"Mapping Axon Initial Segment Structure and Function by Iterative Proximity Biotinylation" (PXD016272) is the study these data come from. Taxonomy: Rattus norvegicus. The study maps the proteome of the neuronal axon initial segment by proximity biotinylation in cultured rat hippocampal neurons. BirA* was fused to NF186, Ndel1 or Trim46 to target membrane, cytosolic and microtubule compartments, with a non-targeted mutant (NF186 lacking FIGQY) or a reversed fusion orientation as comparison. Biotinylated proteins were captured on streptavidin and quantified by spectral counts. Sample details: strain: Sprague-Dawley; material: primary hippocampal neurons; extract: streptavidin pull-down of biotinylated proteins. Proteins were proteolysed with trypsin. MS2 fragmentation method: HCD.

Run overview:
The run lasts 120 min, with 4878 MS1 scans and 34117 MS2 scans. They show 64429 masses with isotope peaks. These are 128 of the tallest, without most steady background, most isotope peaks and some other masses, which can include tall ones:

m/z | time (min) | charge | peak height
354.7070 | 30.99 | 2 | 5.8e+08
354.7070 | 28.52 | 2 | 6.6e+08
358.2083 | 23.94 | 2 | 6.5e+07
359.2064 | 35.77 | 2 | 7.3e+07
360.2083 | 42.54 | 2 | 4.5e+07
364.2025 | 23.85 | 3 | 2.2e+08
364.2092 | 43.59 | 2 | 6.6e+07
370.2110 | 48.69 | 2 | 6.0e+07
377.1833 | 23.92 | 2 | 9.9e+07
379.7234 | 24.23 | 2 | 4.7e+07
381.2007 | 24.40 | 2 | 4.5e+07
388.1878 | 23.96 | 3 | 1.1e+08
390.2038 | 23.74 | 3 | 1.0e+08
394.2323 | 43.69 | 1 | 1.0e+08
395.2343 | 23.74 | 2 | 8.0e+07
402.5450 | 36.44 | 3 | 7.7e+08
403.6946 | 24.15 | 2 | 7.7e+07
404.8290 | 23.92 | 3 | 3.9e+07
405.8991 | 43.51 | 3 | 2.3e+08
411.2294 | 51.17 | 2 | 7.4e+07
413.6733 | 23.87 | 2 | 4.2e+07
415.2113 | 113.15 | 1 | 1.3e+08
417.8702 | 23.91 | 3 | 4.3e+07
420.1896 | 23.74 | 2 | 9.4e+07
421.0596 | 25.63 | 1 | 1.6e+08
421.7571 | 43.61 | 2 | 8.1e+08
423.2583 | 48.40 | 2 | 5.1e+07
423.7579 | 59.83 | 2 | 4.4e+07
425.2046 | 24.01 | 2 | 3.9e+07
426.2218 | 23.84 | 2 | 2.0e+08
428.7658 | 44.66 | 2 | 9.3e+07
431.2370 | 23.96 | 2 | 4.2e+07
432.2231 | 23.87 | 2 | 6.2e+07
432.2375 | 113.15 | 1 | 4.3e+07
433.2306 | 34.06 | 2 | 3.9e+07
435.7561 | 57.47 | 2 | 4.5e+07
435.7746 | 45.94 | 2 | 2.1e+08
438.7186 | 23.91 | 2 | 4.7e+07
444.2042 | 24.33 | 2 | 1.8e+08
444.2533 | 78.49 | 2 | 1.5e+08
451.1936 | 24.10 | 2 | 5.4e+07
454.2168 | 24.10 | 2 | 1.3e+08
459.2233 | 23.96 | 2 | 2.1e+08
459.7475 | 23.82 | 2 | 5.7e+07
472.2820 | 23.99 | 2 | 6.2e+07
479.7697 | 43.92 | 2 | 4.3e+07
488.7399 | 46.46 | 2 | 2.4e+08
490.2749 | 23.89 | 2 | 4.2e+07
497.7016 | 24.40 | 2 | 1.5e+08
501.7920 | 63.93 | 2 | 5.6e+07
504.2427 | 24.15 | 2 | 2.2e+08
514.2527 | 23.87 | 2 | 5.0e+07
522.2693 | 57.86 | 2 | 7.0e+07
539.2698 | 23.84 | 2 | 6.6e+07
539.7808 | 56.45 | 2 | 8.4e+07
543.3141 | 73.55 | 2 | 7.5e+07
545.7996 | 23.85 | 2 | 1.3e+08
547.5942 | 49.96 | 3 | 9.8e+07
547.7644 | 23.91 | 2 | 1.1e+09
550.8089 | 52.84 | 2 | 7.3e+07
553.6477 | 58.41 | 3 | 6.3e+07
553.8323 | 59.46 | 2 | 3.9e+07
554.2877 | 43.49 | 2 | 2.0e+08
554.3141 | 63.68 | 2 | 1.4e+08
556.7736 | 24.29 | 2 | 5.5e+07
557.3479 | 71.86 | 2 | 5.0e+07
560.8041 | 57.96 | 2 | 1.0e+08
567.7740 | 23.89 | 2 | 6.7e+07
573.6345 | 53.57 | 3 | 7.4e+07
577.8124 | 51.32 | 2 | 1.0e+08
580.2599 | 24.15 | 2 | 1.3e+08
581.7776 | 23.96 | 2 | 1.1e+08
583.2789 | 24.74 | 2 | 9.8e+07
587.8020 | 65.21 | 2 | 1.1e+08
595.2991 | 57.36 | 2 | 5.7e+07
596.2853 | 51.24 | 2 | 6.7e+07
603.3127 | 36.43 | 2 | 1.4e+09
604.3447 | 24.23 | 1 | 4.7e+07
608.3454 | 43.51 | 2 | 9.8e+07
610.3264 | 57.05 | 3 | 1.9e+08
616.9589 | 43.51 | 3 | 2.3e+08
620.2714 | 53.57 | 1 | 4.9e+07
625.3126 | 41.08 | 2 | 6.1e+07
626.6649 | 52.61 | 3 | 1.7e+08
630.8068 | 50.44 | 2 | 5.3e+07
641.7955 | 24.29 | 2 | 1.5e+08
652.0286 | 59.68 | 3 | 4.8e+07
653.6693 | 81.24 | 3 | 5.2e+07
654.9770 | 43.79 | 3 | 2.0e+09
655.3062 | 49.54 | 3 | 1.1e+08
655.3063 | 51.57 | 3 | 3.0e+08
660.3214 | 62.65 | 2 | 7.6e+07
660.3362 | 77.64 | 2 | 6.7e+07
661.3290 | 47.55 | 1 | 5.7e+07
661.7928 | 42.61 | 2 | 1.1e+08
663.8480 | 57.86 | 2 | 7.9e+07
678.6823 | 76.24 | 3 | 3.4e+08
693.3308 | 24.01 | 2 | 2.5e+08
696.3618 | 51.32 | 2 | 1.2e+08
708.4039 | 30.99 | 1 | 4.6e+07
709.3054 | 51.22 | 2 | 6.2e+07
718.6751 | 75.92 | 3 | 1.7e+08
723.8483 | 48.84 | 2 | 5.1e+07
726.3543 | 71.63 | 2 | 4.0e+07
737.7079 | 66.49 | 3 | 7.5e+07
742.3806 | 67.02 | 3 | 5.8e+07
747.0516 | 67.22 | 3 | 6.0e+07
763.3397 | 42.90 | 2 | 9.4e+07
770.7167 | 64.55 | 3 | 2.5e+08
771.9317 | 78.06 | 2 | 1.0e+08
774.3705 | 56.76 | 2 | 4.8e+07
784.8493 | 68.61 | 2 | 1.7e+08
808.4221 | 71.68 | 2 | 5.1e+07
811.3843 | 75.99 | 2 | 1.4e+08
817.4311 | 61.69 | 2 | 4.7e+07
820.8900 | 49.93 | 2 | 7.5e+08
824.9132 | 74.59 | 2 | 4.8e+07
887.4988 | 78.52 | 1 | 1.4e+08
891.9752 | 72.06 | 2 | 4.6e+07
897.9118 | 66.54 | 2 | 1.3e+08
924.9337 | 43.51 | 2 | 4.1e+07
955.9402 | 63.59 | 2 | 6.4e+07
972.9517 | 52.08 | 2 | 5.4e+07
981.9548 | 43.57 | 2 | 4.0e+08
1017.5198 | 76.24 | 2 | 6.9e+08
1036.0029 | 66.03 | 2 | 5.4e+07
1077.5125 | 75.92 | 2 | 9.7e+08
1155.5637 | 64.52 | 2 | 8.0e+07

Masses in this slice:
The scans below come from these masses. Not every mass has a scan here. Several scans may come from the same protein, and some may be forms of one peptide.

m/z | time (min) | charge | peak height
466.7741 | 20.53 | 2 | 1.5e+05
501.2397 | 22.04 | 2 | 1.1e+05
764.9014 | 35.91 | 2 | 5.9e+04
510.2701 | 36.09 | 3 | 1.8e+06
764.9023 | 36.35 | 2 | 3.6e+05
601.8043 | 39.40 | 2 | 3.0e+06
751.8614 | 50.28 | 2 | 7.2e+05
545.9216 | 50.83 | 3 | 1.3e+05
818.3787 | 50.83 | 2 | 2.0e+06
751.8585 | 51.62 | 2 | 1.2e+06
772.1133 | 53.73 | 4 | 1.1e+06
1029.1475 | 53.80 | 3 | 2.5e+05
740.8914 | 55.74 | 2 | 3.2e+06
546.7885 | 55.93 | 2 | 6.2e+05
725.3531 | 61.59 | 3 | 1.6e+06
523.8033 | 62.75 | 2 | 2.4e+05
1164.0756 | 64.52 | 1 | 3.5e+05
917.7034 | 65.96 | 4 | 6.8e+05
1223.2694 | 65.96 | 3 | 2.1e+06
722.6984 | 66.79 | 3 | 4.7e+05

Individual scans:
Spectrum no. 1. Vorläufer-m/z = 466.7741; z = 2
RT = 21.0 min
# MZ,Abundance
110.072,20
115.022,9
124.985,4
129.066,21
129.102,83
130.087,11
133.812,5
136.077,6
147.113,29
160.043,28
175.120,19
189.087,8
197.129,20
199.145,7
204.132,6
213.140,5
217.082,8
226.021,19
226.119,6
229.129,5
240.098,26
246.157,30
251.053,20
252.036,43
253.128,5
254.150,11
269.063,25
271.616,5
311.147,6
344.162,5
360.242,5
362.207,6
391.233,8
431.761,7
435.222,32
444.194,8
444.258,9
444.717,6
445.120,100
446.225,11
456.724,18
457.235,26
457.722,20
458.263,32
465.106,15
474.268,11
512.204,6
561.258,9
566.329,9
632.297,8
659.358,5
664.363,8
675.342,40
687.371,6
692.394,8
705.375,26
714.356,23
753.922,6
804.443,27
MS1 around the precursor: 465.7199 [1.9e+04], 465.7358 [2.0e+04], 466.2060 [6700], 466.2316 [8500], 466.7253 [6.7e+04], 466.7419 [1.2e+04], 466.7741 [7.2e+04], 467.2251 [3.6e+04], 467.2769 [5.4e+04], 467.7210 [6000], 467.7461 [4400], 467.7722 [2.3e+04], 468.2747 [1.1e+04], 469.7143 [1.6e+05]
Possible identities:
#1 KVETIASGK: 0.90
Source protein: G protein-regulated inducer of neurite outgrowth 1 (Gprin1, A0A8I6AJM0)
Peak labels:
| m/z | ion |
|---|---|
| 129.102 | y_1-H2O |
| 458.263 | b_4 |
| 147.113 | y_1 |
| 804.443 | y_8 |
| 705.375 | y_7 |
| 130.087 | y_1-NH3 |
| 362.207 | y_4 |
| 687.371 | y_7-H2O |
| 204.132 | y_2 |

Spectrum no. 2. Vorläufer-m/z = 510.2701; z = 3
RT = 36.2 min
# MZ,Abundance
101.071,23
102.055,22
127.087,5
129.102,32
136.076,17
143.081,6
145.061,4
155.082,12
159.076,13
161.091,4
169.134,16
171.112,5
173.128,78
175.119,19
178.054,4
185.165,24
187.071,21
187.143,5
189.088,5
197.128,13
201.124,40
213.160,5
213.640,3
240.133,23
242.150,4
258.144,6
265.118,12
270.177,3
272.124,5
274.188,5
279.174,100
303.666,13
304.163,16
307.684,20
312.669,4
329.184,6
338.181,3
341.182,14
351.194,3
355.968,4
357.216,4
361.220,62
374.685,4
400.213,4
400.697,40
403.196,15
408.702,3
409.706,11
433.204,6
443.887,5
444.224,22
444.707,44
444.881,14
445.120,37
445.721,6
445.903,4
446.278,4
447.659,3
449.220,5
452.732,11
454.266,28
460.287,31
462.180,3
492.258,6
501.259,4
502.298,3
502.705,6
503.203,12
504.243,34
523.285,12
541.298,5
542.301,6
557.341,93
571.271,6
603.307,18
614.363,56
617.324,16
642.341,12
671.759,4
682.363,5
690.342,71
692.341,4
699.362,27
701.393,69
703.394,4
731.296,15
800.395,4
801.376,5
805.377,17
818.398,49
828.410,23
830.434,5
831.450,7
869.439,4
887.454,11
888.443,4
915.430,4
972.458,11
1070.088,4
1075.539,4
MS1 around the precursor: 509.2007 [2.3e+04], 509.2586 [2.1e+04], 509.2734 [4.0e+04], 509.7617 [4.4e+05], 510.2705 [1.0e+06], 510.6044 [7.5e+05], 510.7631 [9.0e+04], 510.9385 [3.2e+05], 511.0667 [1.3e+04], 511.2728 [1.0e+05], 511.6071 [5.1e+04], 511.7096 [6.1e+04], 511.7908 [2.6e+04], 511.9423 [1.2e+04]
Possible identities:
#1 KEPVSTGESGPVSVR: 0.99
Source protein: G protein-regulated inducer of neurite outgrowth 1 (Gprin1, A0A8I6AJM0)
Peak labels:
| m/z | ion |
|---|---|
| 279.174 | y_5^2 |
| 557.341 | y_5 |
| 701.393 | y_7 |
| 361.220 | y_3 |
| 614.363 | y_6 |
| 460.287 | y_4 |
| 454.266 | b_4 |
| 699.362 | b_7 |
| 240.133 | b_2-H2O |
| 828.410 | b_8 |
| 102.055 | E immonium |
| 187.071 | int(GE) |
| 307.684 | y_6^2 |
| 175.119 | y_1 |
| 169.134 | int(PV-CO) |
| 341.182 | b_7-H2O^2 |
| 197.128 | int(PV) |
| 159.076 | int(TG) |
| 523.285 | b_5-H2O |
| 642.341 | b_6 |
| 155.082 | int(GP) |
| 972.458 | b_10 |
| 887.454 | y_9 |
| 571.271 | int(PVSTGE) |
| 258.144 | b_2 |
| 189.088 | int(ST) |
| 127.087 | int(GP-CO) |
| 830.434 | y_8 |
| 274.188 | y_2 |
| 541.298 | b_5 |
| 449.220 | b_9-H2O^2 |
| 161.091 | int(ST-CO) |
| 145.061 | int(SG) |
| 915.430 | b_9 |
| 312.669 | b_6-H2O^2 |
| 692.341 | y_14-NH3^2 |
| 869.439 | y_9-H2O |
| 1075.539 | y_11 |
Likely interfering peptide: SLQSVAEER, charge 2, m/z 509.76; its peaks: b_2 201.124, y_2 304.163, b_3 329.184, y_3 433.204, y_4 504.243, y_5 603.307, y_6 690.342, y_7 818.398

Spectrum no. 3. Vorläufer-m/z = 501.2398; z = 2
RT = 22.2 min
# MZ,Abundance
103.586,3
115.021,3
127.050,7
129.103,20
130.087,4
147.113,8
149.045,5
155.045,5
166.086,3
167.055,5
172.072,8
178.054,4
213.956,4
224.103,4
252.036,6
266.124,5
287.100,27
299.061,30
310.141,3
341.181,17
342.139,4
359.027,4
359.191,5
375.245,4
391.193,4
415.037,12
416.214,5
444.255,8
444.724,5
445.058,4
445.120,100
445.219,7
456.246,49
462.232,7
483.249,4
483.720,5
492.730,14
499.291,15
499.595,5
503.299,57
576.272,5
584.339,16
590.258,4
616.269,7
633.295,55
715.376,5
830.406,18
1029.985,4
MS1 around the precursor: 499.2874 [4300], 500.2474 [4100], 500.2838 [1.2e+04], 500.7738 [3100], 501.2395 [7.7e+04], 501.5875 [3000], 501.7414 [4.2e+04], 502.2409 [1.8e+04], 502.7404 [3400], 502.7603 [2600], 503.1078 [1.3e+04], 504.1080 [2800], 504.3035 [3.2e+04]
Possible identities:
#1 GNDMKPPDK: 0.99
Source protein: G protein-regulated inducer of neurite outgrowth 1 (Gprin1, A0A8I6AJM0)
Peak labels:
| m/z | ion |
|---|---|
| 456.246 | y_4 |
| 287.100 | b_3 |
| 129.103 | y_1-H2O |
| 830.406 | y_7 |
| 341.181 | y_3-H2O |
| 584.339 | y_5 |
| 492.730 | parent-NH3^2 |
| 172.072 | b_2 |
| 147.113 | y_1 |
| 155.045 | b_2-NH3 |
| 715.376 | y_6 |
| 359.191 | y_3 |
| 130.087 | y_1-NH3 |
| 310.141 | int(PPD) |

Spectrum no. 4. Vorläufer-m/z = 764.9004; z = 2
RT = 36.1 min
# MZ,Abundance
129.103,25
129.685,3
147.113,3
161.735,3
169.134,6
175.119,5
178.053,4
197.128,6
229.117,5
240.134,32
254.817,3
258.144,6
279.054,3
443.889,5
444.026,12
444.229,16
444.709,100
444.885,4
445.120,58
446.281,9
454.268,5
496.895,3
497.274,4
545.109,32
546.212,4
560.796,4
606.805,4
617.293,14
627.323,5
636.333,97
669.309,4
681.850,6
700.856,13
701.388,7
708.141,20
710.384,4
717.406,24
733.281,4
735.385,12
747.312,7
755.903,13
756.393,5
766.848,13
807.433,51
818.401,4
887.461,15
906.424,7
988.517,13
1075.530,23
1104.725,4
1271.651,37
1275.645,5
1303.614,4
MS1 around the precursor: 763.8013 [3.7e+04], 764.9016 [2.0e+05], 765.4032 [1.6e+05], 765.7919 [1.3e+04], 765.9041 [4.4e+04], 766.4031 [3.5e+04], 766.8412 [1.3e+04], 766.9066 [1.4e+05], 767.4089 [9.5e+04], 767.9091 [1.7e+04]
Same neutral mass as scan 2, in a different charge state and at about the same time. Recurring here: that scan's b_2, b_4, y_1, y_7, y_9 and y_11.
Possible identities:
#1 KEPVSTGESGPVSVR: 0.99
Source protein: G protein-regulated inducer of neurite outgrowth 1 (Gprin1, A0A8I6AJM0)
Peak labels:
| m/z | ion |
|---|---|
| 636.333 | y_13^2 |
| 1271.651 | y_13 |
| 240.134 | b_2-H2O |
| 1075.530 | y_11 |
| 444.229 | y_9^2 |
| 887.461 | y_9 |
| 700.856 | y_14^2 |
| 988.517 | y_10 |
| 755.903 | parent-H2O^2 |
| 701.388 | y_7 |
| 258.144 | b_2 |
| 454.268 | b_4 |
| 175.119 | y_1 |
| 627.323 | y_13-H2O^2 |
| 756.393 | parent-NH3^2 |

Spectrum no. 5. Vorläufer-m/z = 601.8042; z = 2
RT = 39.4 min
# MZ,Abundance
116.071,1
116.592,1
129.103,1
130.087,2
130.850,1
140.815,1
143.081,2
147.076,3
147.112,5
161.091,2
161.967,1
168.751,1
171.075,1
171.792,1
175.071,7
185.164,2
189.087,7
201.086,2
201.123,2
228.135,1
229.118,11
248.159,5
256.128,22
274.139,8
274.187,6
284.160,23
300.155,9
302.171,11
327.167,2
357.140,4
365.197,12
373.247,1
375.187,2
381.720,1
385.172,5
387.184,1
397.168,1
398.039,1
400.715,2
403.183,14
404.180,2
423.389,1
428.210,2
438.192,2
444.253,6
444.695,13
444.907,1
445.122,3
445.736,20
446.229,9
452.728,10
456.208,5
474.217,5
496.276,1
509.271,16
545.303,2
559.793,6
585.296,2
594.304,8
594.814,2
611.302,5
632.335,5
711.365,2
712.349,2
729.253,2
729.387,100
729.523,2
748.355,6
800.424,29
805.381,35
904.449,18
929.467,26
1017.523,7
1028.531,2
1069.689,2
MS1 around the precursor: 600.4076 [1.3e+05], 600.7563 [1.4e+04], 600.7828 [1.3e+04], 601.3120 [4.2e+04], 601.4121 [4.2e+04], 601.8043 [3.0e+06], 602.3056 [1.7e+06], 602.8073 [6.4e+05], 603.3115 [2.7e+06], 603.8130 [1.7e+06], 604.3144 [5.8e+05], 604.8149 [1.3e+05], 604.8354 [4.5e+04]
Possible identities:
#1 SSVEAPSAAEVR: 0.99
Source protein: G protein-regulated inducer of neurite outgrowth 1 (Gprin1, A0A8I6AJM0)
Peak labels:
| m/z | ion |
|---|---|
| 729.387 | y_7 |
| 800.424 | y_8 |
| 929.467 | y_9 |
| 256.128 | b_3-H2O |
| 403.183 | b_4 |
| 365.197 | y_7^2 |
| 229.118 | int(VE) |
| 300.155 | int(VEA) |
| 274.139 | b_3 |
| 175.071 | b_2 |
| 274.187 | y_2 |
| 456.208 | b_5-H2O |
| 632.335 | y_6 |
| 385.172 | b_4-H2O |
| 474.217 | b_5 |
| 147.076 | a_2 |
| 1028.531 | y_10 |
| 201.086 | int(EA) |
| 201.123 | int(VE-CO) |
| 400.715 | y_8^2 |
| 375.187 | a_4 |
| 327.167 | int(APSA) |
| 143.081 | int(AA) |
| 545.303 | y_5 |
| 387.184 | int(SVEA) |

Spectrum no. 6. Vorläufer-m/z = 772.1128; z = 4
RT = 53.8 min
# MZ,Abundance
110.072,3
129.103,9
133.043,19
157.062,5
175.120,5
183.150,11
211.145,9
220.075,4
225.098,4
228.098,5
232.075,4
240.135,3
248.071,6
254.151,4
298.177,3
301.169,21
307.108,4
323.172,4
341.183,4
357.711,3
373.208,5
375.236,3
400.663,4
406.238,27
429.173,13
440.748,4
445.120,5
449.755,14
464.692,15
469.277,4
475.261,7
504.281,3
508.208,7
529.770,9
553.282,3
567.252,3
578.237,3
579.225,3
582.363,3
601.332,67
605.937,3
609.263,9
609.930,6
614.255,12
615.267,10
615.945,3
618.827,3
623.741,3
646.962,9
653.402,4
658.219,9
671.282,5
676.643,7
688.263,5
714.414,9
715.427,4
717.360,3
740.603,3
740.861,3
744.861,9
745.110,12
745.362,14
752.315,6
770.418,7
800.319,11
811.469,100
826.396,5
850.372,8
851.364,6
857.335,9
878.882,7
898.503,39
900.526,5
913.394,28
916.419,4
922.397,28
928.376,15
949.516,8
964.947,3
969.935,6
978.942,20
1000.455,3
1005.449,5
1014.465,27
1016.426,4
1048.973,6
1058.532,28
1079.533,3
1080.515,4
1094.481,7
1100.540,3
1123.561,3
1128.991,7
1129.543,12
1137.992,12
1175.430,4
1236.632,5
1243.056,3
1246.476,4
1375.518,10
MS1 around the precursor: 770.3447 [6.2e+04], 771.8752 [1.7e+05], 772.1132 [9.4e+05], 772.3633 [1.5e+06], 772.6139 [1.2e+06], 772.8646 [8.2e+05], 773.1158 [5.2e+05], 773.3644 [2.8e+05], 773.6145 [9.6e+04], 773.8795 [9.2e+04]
Possible identities:
#1 HSSSSGAGEGASC(cam)AEKPVGSLAC(cam)SPLPETVR: 0.99
Source protein: G protein-regulated inducer of neurite outgrowth 1 (Gprin1, A0A8I6AJM0)
Peak labels:
| m/z | ion |
|---|---|
| 811.469 | y_7 |
| 601.332 | y_5 |
| 898.503 | y_8 |
| 913.394 | b_20-H2O^2 |
| 922.397 | b_20^2 |
| 1058.532 | y_9 |
| 406.238 | y_7^2 |
| 1014.465 | b_22^2 |
| 301.169 | y_5^2 |
| 978.942 | b_21^2 |
| 133.043 | C(cam) immonium |
| 464.692 | b_11^2 |
| 928.376 | b_11 |
| 449.755 | y_8^2 |
| 429.173 | b_10^2 |
| 614.255 | b_7 |
| 1137.992 | b_24^2 |
| 800.319 | b_9 |
| 183.150 | int(PL-CO) |
| 615.267 | b_20^3 |
| 1375.518 | b_15 |
| 714.414 | y_6 |
| 211.145 | int(PL) |
| 857.335 | b_10 |
| 529.770 | y_9^2 |
| 850.372 | b_18^2 |
| 1128.991 | b_24-H2O^2 |
| 1094.481 | b_23^2 |
| 676.643 | b_22^3 |
| 878.882 | b_19^2 |
| 508.208 | b_12^2 |
| 248.071 | int(SC(cam)) |
| 969.935 | b_21-H2O^2 |
| 752.315 | b_16^2 |
| 671.282 | b_8 |
| 1005.449 | b_22-H2O^2 |
| 688.263 | b_15^2 |
| 175.120 | y_1 |
| 254.151 | int(PVG) |
| 220.075 | int(SC(cam)-CO) |
| 225.098 | b_2 |
| 400.663 | b_9^2 |
| 1246.476 | b_14 |
| 440.748 | y_8-H2O^2 |
| 232.075 | int(C(cam)A) |
| 341.183 | int(PVGS) |
| 1175.430 | b_13 |
| 110.072 | H immonium |
| 623.741 | b_14^2 |
| 375.236 | y_3 |
| 357.711 | y_6^2 |
| 298.177 | int(SPL) |
| 579.225 | b_13-H2O^2 |
| 567.252 | b_18^3 |
| 504.281 | y_4 |
| 1079.533 | y_20^2 |
| 1243.056 | b_26^2 |

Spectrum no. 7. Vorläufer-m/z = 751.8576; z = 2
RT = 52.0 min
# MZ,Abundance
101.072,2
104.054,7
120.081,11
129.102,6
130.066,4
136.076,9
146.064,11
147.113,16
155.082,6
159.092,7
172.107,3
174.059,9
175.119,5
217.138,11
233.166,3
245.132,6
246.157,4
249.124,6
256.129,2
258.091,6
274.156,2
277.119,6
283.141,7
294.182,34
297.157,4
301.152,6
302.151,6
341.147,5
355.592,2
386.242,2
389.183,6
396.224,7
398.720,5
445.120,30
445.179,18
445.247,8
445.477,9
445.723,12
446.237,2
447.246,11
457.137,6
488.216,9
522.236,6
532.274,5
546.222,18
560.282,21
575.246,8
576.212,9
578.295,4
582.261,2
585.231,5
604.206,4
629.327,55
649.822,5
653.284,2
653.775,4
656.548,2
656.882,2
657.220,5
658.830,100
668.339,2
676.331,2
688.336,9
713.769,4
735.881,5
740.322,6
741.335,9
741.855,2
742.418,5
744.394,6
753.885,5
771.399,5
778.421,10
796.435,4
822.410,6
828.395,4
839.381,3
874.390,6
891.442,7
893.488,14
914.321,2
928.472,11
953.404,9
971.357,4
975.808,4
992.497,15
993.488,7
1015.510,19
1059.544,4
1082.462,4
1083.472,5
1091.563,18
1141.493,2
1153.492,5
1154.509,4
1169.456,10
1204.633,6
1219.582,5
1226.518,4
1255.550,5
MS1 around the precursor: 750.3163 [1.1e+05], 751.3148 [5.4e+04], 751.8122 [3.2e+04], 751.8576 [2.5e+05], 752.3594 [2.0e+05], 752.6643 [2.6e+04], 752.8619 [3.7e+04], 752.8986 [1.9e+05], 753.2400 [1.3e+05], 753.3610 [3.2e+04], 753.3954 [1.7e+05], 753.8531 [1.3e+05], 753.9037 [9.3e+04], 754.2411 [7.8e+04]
Possible identities:
#1 ADPGFSGELPPGSSGK: 0.99
Source protein: G protein-regulated inducer of neurite outgrowth 1 (Gprin1, A0A8I6AJM0)
Peak labels:
| m/z | ion |
|---|---|
| 658.830 | y_14^2 |
| 629.327 | y_7 |
| 1015.510 | y_11 |
| 147.113 | y_1 |
| 120.081 | F immonium |
| 928.472 | y_10 |
| 488.216 | b_5 |
| 575.246 | b_6 |
| 129.102 | y_1-H2O |
| 302.151 | int(PGF) |
| 874.390 | b_9 |
| 389.183 | int(PGFS) |
| 649.822 | y_14-H2O^2 |
| 532.274 | y_6 |
| 742.418 | y_8 |
| 341.147 | b_4 |
| 1219.582 | y_13 |
| 256.129 | a_3 |

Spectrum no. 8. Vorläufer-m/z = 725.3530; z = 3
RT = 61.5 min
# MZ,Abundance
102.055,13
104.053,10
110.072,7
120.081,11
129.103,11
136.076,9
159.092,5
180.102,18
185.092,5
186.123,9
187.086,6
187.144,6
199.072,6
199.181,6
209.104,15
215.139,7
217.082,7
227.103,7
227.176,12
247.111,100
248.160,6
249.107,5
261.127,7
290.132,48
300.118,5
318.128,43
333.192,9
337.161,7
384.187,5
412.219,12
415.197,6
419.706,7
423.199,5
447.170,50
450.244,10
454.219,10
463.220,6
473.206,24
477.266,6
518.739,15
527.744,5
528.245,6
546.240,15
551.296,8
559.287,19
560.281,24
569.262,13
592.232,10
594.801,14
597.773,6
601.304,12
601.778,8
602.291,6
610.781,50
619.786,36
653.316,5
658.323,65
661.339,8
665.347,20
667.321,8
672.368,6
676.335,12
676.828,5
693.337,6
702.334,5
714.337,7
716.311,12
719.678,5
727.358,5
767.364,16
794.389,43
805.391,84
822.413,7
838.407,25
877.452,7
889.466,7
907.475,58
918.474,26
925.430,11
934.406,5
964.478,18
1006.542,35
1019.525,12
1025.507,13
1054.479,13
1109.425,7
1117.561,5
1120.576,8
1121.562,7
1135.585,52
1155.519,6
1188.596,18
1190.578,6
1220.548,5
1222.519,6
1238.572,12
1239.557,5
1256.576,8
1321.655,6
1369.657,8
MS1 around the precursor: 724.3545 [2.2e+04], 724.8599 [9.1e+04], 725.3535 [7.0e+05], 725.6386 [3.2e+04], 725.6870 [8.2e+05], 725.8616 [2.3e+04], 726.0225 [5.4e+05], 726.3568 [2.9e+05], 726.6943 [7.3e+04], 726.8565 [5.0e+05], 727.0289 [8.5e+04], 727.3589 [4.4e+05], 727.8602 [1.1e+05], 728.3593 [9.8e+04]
Possible identities:
#1 AHGALTSEASETTLFGKPEPM: 0.99
Source protein: G protein-regulated inducer of neurite outgrowth 1 (Gprin1, A0A8I6AJM0)
Peak labels:
| m/z | ion |
|---|---|
| 247.111 | y_2 |
| 805.391 | y_7 |
| 658.323 | y_6 |
| 318.128 | int(TSE) |
| 619.786 | b_13-H2O^2 |
| 918.474 | y_8 |
| 838.407 | b_9 |
| 473.206 | y_4 |
| 964.478 | b_19^2 |
| 767.364 | b_8 |
| 518.739 | b_11-H2O^2 |
| 209.104 | b_2 |
| 1054.479 | b_11 |
| 102.055 | E immonium |
| 569.262 | b_12-H2O^2 |
| 1019.525 | y_9 |
| 1238.572 | b_13-H2O |
| 601.304 | y_5 |
| 676.335 | b_14-H2O^2 |
| 412.219 | int(GKPE) |
| 925.430 | b_10 |
| 120.081 | F immonium |
| 454.219 | b_10-H2O^2 |
| 450.244 | b_5 |
| 104.053 | M immonium |
| 333.192 | int(FGK) |
| 186.123 | int(GK) |
| 1256.576 | b_13 |
| 551.296 | b_6 |
| 1120.576 | y_10 |
| 1369.657 | b_14 |
| 217.082 | int(SE) |
| 110.072 | H immonium |
| 227.103 | int(PE) |
| 337.161 | b_4 |
| 215.139 | int(LT) |
| 419.706 | b_9^2 |
| 463.220 | b_10^2 |
| 528.245 | b_11^2 M+1 |
| 187.144 | int(LT-CO) |
| 199.072 | int(SE-H2O) |
| 1155.519 | b_12 |
| 384.187 | b_8^2 |
| 527.744 | b_11^2 |
| 300.118 | int(TSE-H2O) |
| 719.678 | parent-NH3^3 |

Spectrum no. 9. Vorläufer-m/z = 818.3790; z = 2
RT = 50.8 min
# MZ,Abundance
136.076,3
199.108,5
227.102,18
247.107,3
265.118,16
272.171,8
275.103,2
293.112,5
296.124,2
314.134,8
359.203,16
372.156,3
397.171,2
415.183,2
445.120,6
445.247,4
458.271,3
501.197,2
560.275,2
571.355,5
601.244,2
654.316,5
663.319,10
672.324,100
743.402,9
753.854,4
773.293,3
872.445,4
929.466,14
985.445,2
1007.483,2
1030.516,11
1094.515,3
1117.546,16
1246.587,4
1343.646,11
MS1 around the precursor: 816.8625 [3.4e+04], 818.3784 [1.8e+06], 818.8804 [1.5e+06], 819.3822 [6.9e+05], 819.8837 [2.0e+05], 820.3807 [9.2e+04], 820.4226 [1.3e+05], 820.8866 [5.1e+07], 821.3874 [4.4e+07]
Possible identities:
#1 EYPESTGEGDLVSPR: 0.99
Source protein: G protein-regulated inducer of neurite outgrowth 1 (Gprin1, A0A8I6AJM0)
Peak labels:
| m/z | ion |
|---|---|
| 672.324 | y_13^2 |
| 227.102 | int(PE) |
| 265.118 | a_2 |
| 1117.546 | y_11 |
| 359.203 | y_3 |
| 929.466 | y_9 |
| 1343.646 | y_13 |
| 1030.516 | y_10 |
| 663.319 | y_13-H2O^2 |
| 743.402 | y_7 |
| 314.134 | int(PES) |
| 272.171 | y_2 |
| 199.108 | int(PE-CO) |
| 571.355 | y_5 |
| 293.112 | b_2 |
| 1246.587 | y_12 |
| 753.854 | y_14^2 |
| 872.445 | y_8 |
| 458.271 | y_4 |
| 372.156 | b_3-H2O |
| 136.076 | Y immonium |
| 275.103 | b_2-H2O |
| 601.244 | int(PESTGE) |
| 415.183 | int(PEST) |
| 296.124 | int(PES-H2O) |
| 501.197 | b_4-H2O |

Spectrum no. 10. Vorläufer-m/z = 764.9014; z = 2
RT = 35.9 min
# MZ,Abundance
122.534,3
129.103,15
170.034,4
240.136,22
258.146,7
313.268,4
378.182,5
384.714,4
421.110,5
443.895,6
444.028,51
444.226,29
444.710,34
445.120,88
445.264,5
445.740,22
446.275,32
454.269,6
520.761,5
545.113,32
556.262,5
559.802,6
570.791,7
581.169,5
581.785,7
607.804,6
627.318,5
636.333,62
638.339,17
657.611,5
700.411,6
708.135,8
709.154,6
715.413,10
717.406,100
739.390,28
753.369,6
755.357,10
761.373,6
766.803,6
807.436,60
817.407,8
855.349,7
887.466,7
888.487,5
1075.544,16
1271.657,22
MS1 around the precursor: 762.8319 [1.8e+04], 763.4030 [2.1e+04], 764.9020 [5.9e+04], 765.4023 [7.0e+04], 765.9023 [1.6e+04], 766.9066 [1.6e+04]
Same neutral mass as scan 2, at another charge and at about the same time. Shared peaks include scan 2's b_2, b_4, y_9 and y_11.
Possible identities:
#1 KEPVSTGESGPVSVR: 0.60
Source protein: G protein-regulated inducer of neurite outgrowth 1 (Gprin1, A0A8I6AJM0), if the peptide is right
Peak labels:
| m/z | ion |
|---|---|
| 636.333 | y_13^2 |
| 444.226 | y_9^2 |
| 1271.657 | y_13 |
| 240.136 | b_2-H2O |
| 1075.544 | y_11 |
| 258.146 | b_2 |
| 887.466 | y_9 |
| 454.269 | b_4 |
| 627.318 | y_13-H2O^2 |

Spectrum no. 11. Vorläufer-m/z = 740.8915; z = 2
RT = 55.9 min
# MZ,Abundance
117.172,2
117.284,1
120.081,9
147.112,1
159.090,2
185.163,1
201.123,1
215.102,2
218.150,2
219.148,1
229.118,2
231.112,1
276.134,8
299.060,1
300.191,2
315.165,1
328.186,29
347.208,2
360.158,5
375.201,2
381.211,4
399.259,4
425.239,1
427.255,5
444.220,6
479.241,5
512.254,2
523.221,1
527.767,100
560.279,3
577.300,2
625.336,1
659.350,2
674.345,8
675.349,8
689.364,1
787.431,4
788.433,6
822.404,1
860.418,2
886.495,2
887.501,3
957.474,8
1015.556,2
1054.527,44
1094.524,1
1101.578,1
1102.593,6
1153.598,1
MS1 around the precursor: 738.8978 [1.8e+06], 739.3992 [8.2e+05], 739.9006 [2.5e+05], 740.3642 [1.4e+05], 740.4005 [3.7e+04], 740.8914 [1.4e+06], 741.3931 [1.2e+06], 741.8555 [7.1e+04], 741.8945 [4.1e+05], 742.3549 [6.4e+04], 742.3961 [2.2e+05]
Possible identities:
#1 VDIVPPGGENAGSLR: 0.90
Source protein: G protein-regulated inducer of neurite outgrowth 1 (Gprin1, A0A8I6AJM0)
Peak labels:
| m/z | ion |
|---|---|
| 527.767 | y_11^2 |
| 1054.527 | y_11 |
| 328.186 | b_3 |
| 957.474 | y_10 |
| 427.255 | b_4 |
| 479.241 | y_10^2 |
| 399.259 | a_4 |
| 300.191 | a_3 |
| 215.102 | b_2 |
| 229.118 | int(DI) |
| 577.300 | y_12^2 |
| 860.418 | y_9 |
| 425.239 | int(DIVP) |
| 1153.598 | y_12 |
| 625.336 | y_13-NH3^2 |
| 201.123 | int(SL) |

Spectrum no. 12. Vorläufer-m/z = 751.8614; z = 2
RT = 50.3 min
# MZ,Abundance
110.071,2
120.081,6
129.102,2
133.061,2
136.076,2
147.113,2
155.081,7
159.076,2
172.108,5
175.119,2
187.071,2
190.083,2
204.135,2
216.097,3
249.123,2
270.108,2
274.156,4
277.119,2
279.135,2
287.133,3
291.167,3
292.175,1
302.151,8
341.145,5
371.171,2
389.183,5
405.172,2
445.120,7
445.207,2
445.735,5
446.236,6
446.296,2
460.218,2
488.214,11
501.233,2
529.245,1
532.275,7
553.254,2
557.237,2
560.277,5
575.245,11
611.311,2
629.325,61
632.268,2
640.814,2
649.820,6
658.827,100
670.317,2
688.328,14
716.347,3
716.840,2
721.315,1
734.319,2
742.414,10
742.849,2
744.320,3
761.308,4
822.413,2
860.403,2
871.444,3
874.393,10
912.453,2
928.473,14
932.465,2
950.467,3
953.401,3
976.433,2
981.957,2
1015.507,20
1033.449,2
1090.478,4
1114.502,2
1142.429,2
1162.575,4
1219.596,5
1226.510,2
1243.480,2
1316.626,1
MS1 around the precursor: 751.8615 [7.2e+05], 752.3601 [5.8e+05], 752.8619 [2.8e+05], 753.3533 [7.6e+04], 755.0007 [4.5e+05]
Same precursor as scan 7, but 2 min earlier. Recurring here: scan 7's y_1, y_6, y_7, y_8, y_10, y_11, y_13 and y_14^2.
Possible identities:
#1 ADPGFSGELPPGSSGK: 0.99
Source protein: G protein-regulated inducer of neurite outgrowth 1 (Gprin1, A0A8I6AJM0)
Peak labels:
| m/z | ion |
|---|---|
| 658.827 | y_14^2 |
| 629.325 | y_7 |
| 1015.507 | y_11 |
| 928.473 | y_10 |
| 488.214 | b_5 |
| 575.245 | b_6 |
| 874.393 | b_9 |
| 742.414 | y_8 |
| 302.151 | int(PGF) |
| 155.081 | int(PG) |
| 532.275 | y_6 |
| 120.081 | F immonium |
| 649.820 | y_14-H2O^2 |
| 341.145 | b_4 |
| 1219.596 | y_13 |
| 389.183 | int(PGFS) |
| 1162.575 | y_12 |
| 761.308 | b_8 |
| 716.347 | y_15^2 |
| 291.167 | y_3 |
| 871.444 | y_9 |
| 742.849 | parent-H2O^2 |
| 611.311 | y_7-H2O |
| 187.071 | b_2 |
| 557.237 | b_6-H2O |
| 460.218 | a_5 |
| 147.113 | y_1 |
| 270.108 | int(DPG) |
| 129.102 | y_1-H2O |
| 159.076 | a_2 |
| 204.135 | y_2 |
| 632.268 | b_7 |

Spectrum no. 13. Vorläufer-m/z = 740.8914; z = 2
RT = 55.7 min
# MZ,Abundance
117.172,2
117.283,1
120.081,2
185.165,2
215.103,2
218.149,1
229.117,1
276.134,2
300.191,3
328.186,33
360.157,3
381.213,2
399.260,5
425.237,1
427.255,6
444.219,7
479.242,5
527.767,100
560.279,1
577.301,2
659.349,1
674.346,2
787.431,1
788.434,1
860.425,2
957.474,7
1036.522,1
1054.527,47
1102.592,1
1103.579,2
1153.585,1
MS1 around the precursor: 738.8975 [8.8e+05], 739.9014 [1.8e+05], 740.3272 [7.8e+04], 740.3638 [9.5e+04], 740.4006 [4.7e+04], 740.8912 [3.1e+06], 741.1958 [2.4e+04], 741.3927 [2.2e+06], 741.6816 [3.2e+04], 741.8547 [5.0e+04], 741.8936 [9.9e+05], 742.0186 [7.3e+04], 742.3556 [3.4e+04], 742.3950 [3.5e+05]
The same precursor as scan 11 and at about the same time. Shared peaks include that scan's b_4, y_9, y_10, y_10^2, y_11, y_11^2, y_12 and y_12^2.
Possible identities:
#1 VDIVPPGGENAGSLR: 0.90
Source protein: G protein-regulated inducer of neurite outgrowth 1 (Gprin1, A0A8I6AJM0)
Peak labels:
| m/z | ion |
|---|---|
| 527.767 | y_11^2 |
| 1054.527 | y_11 |
| 328.186 | b_3 |
| 957.474 | y_10 |
| 427.255 | b_4 |
| 479.242 | y_10^2 |
| 399.260 | a_4 |
| 300.191 | a_3 |
| 215.103 | b_2 |
| 577.301 | y_12^2 |
| 860.425 | y_9 |
| 229.117 | int(DI) |
| 425.237 | int(DIVP) |
| 1153.585 | y_12 |
| 1036.522 | y_11-H2O |

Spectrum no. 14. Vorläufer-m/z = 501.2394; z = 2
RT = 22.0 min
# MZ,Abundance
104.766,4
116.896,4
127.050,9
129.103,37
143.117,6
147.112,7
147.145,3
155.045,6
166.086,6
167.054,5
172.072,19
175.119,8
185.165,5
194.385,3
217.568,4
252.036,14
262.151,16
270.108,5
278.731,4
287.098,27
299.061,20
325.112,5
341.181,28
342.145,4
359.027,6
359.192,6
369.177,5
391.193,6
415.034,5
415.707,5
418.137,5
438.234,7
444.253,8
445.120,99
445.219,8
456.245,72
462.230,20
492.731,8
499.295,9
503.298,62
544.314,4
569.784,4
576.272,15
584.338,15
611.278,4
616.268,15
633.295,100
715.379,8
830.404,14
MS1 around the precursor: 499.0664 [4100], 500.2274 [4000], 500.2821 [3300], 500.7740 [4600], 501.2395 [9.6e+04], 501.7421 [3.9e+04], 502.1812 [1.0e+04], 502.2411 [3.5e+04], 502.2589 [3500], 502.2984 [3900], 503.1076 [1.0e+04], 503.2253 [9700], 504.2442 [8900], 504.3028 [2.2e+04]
Same precursor as scan 3 and at about the same time. Recurring here: scan 3's b_2, b_3, y_1, y_3, y_4, y_5, y_6 and y_7.
Possible identities:
#1 GNDMKPPDK: 0.99
Source protein: G protein-regulated inducer of neurite outgrowth 1 (Gprin1, A0A8I6AJM0)
Peak labels:
| m/z | ion |
|---|---|
| 456.245 | y_4 |
| 129.103 | y_1-H2O |
| 341.181 | y_3-H2O |
| 287.098 | b_3 |
| 172.072 | b_2 |
| 584.338 | y_5 |
| 830.404 | y_7 |
| 715.379 | y_6 |
| 492.731 | parent-NH3^2 |
| 438.234 | y_4-H2O |
| 147.112 | y_1 |
| 155.045 | b_2-NH3 |
| 359.192 | y_3 |
| 415.707 | y_7^2 |
| 418.137 | b_4 |

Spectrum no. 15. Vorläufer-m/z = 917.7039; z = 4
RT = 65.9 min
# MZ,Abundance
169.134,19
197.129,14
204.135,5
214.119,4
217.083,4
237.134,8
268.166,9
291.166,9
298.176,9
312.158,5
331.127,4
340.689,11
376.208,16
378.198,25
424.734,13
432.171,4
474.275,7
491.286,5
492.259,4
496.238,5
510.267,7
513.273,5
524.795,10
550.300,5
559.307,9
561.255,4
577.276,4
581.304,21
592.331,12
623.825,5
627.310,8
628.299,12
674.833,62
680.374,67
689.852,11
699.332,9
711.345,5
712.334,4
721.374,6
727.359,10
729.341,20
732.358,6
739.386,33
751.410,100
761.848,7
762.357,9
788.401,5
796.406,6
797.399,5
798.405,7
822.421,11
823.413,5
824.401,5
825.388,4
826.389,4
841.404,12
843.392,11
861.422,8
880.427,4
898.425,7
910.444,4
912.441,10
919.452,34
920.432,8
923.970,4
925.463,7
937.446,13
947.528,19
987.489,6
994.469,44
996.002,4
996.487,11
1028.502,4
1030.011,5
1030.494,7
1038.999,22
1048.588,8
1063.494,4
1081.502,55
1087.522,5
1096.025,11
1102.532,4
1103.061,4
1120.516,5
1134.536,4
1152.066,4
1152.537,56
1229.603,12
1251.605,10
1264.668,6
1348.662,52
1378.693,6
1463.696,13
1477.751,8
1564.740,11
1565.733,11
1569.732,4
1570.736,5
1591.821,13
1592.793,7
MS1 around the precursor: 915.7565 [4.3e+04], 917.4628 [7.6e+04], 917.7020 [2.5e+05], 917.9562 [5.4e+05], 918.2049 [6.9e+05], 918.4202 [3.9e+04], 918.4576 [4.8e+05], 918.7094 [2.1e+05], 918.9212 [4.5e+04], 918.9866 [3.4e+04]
Possible identities:
#1 HVSSVAVAPVTSENVNPASSGITDPVASGDTETLSSGK: 0.99
Source protein: G protein-regulated inducer of neurite outgrowth 1 (Gprin1, A0A8I6AJM0)
Peak labels:
| m/z | ion |
|---|---|
| 751.410 | b_8 |
| 680.374 | b_7 |
| 674.833 | y_14^2 |
| 1152.537 | y_12 |
| 1081.502 | y_11 |
| 1348.662 | y_14 |
| 994.469 | y_10 |
| 739.386 | b_15^2 |
| 378.198 | y_4 |
| 1038.999 | y_22^2 |
| 581.304 | b_6 |
| 947.528 | b_10 |
| 169.134 | int(PV-CO) |
| 376.208 | b_8^2 |
| 197.129 | int(PV) |
| 937.446 | y_9 |
| 1591.821 | b_16 |
| 424.734 | b_9^2 |
| 1463.696 | y_15 |
| 592.331 | y_6 |
| 1565.733 | y_16 M+1 |
| 689.852 | b_14^2 |
| 1564.740 | y_16 |
| 822.421 | y_8 |
| 340.689 | b_7^2 |
| 1096.025 | y_23^2 |
| 1251.605 | y_13 |
| 524.795 | b_11^2 |
| 559.307 | b_12-H2O^2 |
| 291.166 | y_3 |
| 268.166 | int(VAP) |
| 298.176 | int(PVT) |
| 1477.751 | b_15 |
| 920.432 | y_9-NH3 |
| 237.134 | b_2 |
| 1048.588 | b_11 |
| 1030.494 | y_22-NH3^2 |
| 474.275 | b_10^2 |
| 510.267 | b_5 |
| 796.406 | b_16^2 |
| 1264.668 | b_13 |
| 1378.693 | b_14 |
| 721.374 | y_7 |
| 987.489 | b_21-NH3^2 |
| 623.825 | b_13-H2O^2 |
| 204.135 | y_2 |
| 1087.522 | y_23-NH3^2 |
| 491.286 | y_5 |
| 312.158 | int(DPV) |
| 1134.536 | y_12-H2O |
| 217.083 | int(SE) |
| 1152.066 | b_24-NH3^2 |
| 923.970 | b_19^2 |
| 996.002 | b_21^2 |
| 1063.494 | y_11-H2O |
| 432.171 | int(TSEN) |
| 331.127 | int(SEN) |
| 214.119 | int(NV) |
| 492.259 | b_5-H2O |
| 1103.061 | b_23^2 |

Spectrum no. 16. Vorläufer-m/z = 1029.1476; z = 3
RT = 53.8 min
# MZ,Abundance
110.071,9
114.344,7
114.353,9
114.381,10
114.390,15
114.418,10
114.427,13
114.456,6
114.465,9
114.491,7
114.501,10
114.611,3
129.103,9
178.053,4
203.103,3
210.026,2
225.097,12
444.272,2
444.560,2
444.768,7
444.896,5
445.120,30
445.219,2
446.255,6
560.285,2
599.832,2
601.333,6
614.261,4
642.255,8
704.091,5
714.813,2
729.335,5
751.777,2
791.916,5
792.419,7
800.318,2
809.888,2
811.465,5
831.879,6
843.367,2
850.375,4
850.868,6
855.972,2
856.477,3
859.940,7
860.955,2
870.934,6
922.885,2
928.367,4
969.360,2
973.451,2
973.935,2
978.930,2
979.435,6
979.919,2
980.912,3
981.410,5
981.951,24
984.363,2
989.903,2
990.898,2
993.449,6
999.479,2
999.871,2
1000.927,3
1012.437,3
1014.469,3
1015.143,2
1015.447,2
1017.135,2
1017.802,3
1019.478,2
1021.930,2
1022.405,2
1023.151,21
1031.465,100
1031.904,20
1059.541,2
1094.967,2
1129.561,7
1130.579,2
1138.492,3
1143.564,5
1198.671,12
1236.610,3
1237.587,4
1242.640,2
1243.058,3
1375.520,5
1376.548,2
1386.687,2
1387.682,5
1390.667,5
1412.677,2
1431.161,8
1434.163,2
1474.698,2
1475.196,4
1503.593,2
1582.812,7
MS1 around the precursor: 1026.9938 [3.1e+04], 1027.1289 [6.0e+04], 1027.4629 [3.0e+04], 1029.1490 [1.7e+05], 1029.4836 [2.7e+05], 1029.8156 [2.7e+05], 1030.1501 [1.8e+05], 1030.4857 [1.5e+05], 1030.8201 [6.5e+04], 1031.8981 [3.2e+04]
Same neutral mass as scan 6, at another charge and at about the same time. Recurring here: that scan's b_11, b_15, b_18^2, b_21^2, b_22^2, b_26^2, y_5 and y_7.
Possible identities:
#1 HSSSSGAGEGASC(cam)AEKPVGSLAC(cam)SPLPETVR: 0.90
Source protein: G protein-regulated inducer of neurite outgrowth 1 (Gprin1, A0A8I6AJM0)
Peak labels:
| m/z | ion |
|---|---|
| 1023.151 | parent-H2O^3 |
| 225.097 | b_2 |
| 110.071 | H immonium |
| 1431.161 | y_29^2 |
| 1582.812 | y_15 |
| 792.419 | y_15^2 M+1 |
| 1129.561 | y_10 |
| 601.333 | y_5 |
| 811.465 | y_7 |
| 791.916 | y_15^2 |
| 1387.682 | y_28^2 |
| 1375.520 | b_15 |
| 1143.564 | y_22^2 |
| 850.375 | b_18^2 |
| 1475.196 | y_30^2 M+1 |
| 928.367 | b_11 |
| 614.261 | b_7 |
| 856.477 | y_16^2 M+1 |
| 1014.469 | b_22^2 |
| 1243.058 | b_26^2 |
| 1236.610 | y_24^2 |
| 800.318 | b_9 |
| 978.930 | b_21^2 |
| 855.972 | y_16^2 |
| 1242.640 | y_11 |
| 1474.698 | y_30^2 |
| 1503.593 | b_16 |
| 1386.687 | y_13 |

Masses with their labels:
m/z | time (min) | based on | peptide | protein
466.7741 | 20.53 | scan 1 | KVETIASGK | Gprin1
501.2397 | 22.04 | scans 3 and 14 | GNDMKPPDK | Gprin1
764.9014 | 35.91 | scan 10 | KEPVSTGESGPVSVR (uncertain) | Gprin1, if the peptide is right
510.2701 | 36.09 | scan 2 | KEPVSTGESGPVSVR | Gprin1
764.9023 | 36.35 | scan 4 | KEPVSTGESGPVSVR | Gprin1
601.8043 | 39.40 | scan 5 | SSVEAPSAAEVR | Gprin1
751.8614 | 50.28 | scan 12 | ADPGFSGELPPGSSGK | Gprin1
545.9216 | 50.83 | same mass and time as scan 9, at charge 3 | EYPESTGEGDLVSPR | Gprin1
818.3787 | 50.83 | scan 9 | EYPESTGEGDLVSPR | Gprin1
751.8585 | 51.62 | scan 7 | ADPGFSGELPPGSSGK | Gprin1
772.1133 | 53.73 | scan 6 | HSSSSGAGEGASC(cam)AEKPVGSLAC(cam)SPLPETVR | Gprin1
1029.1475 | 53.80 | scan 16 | HSSSSGAGEGASC(cam)AEKPVGSLAC(cam)SPLPETVR | Gprin1
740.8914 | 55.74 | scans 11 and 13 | VDIVPPGGENAGSLR | Gprin1
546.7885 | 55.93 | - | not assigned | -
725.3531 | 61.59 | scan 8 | AHGALTSEASETTLFGKPEPM | Gprin1
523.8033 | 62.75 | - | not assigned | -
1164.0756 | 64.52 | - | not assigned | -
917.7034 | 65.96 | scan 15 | HVSSVAVAPVTSENVNPASSGITDPVASGDTETLSSGK | Gprin1
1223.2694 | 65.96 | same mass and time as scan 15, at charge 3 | HVSSVAVAPVTSENVNPASSGITDPVASGDTETLSSGK | Gprin1
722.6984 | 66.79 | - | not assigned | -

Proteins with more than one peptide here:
- Scans 1, 2, 3, 4, 5, 6, 7, 8, 9, 11, 12, 13, 14, 15 and 16: 10 peptides of G protein-regulated inducer of neurite outgrowth 1 (Gprin1, A0A8I6AJM0). These scans cover residues 29-92, 172-195, 209-248, 251-288 and 297-311 of its 914 residues. Scan 10 may belong here too.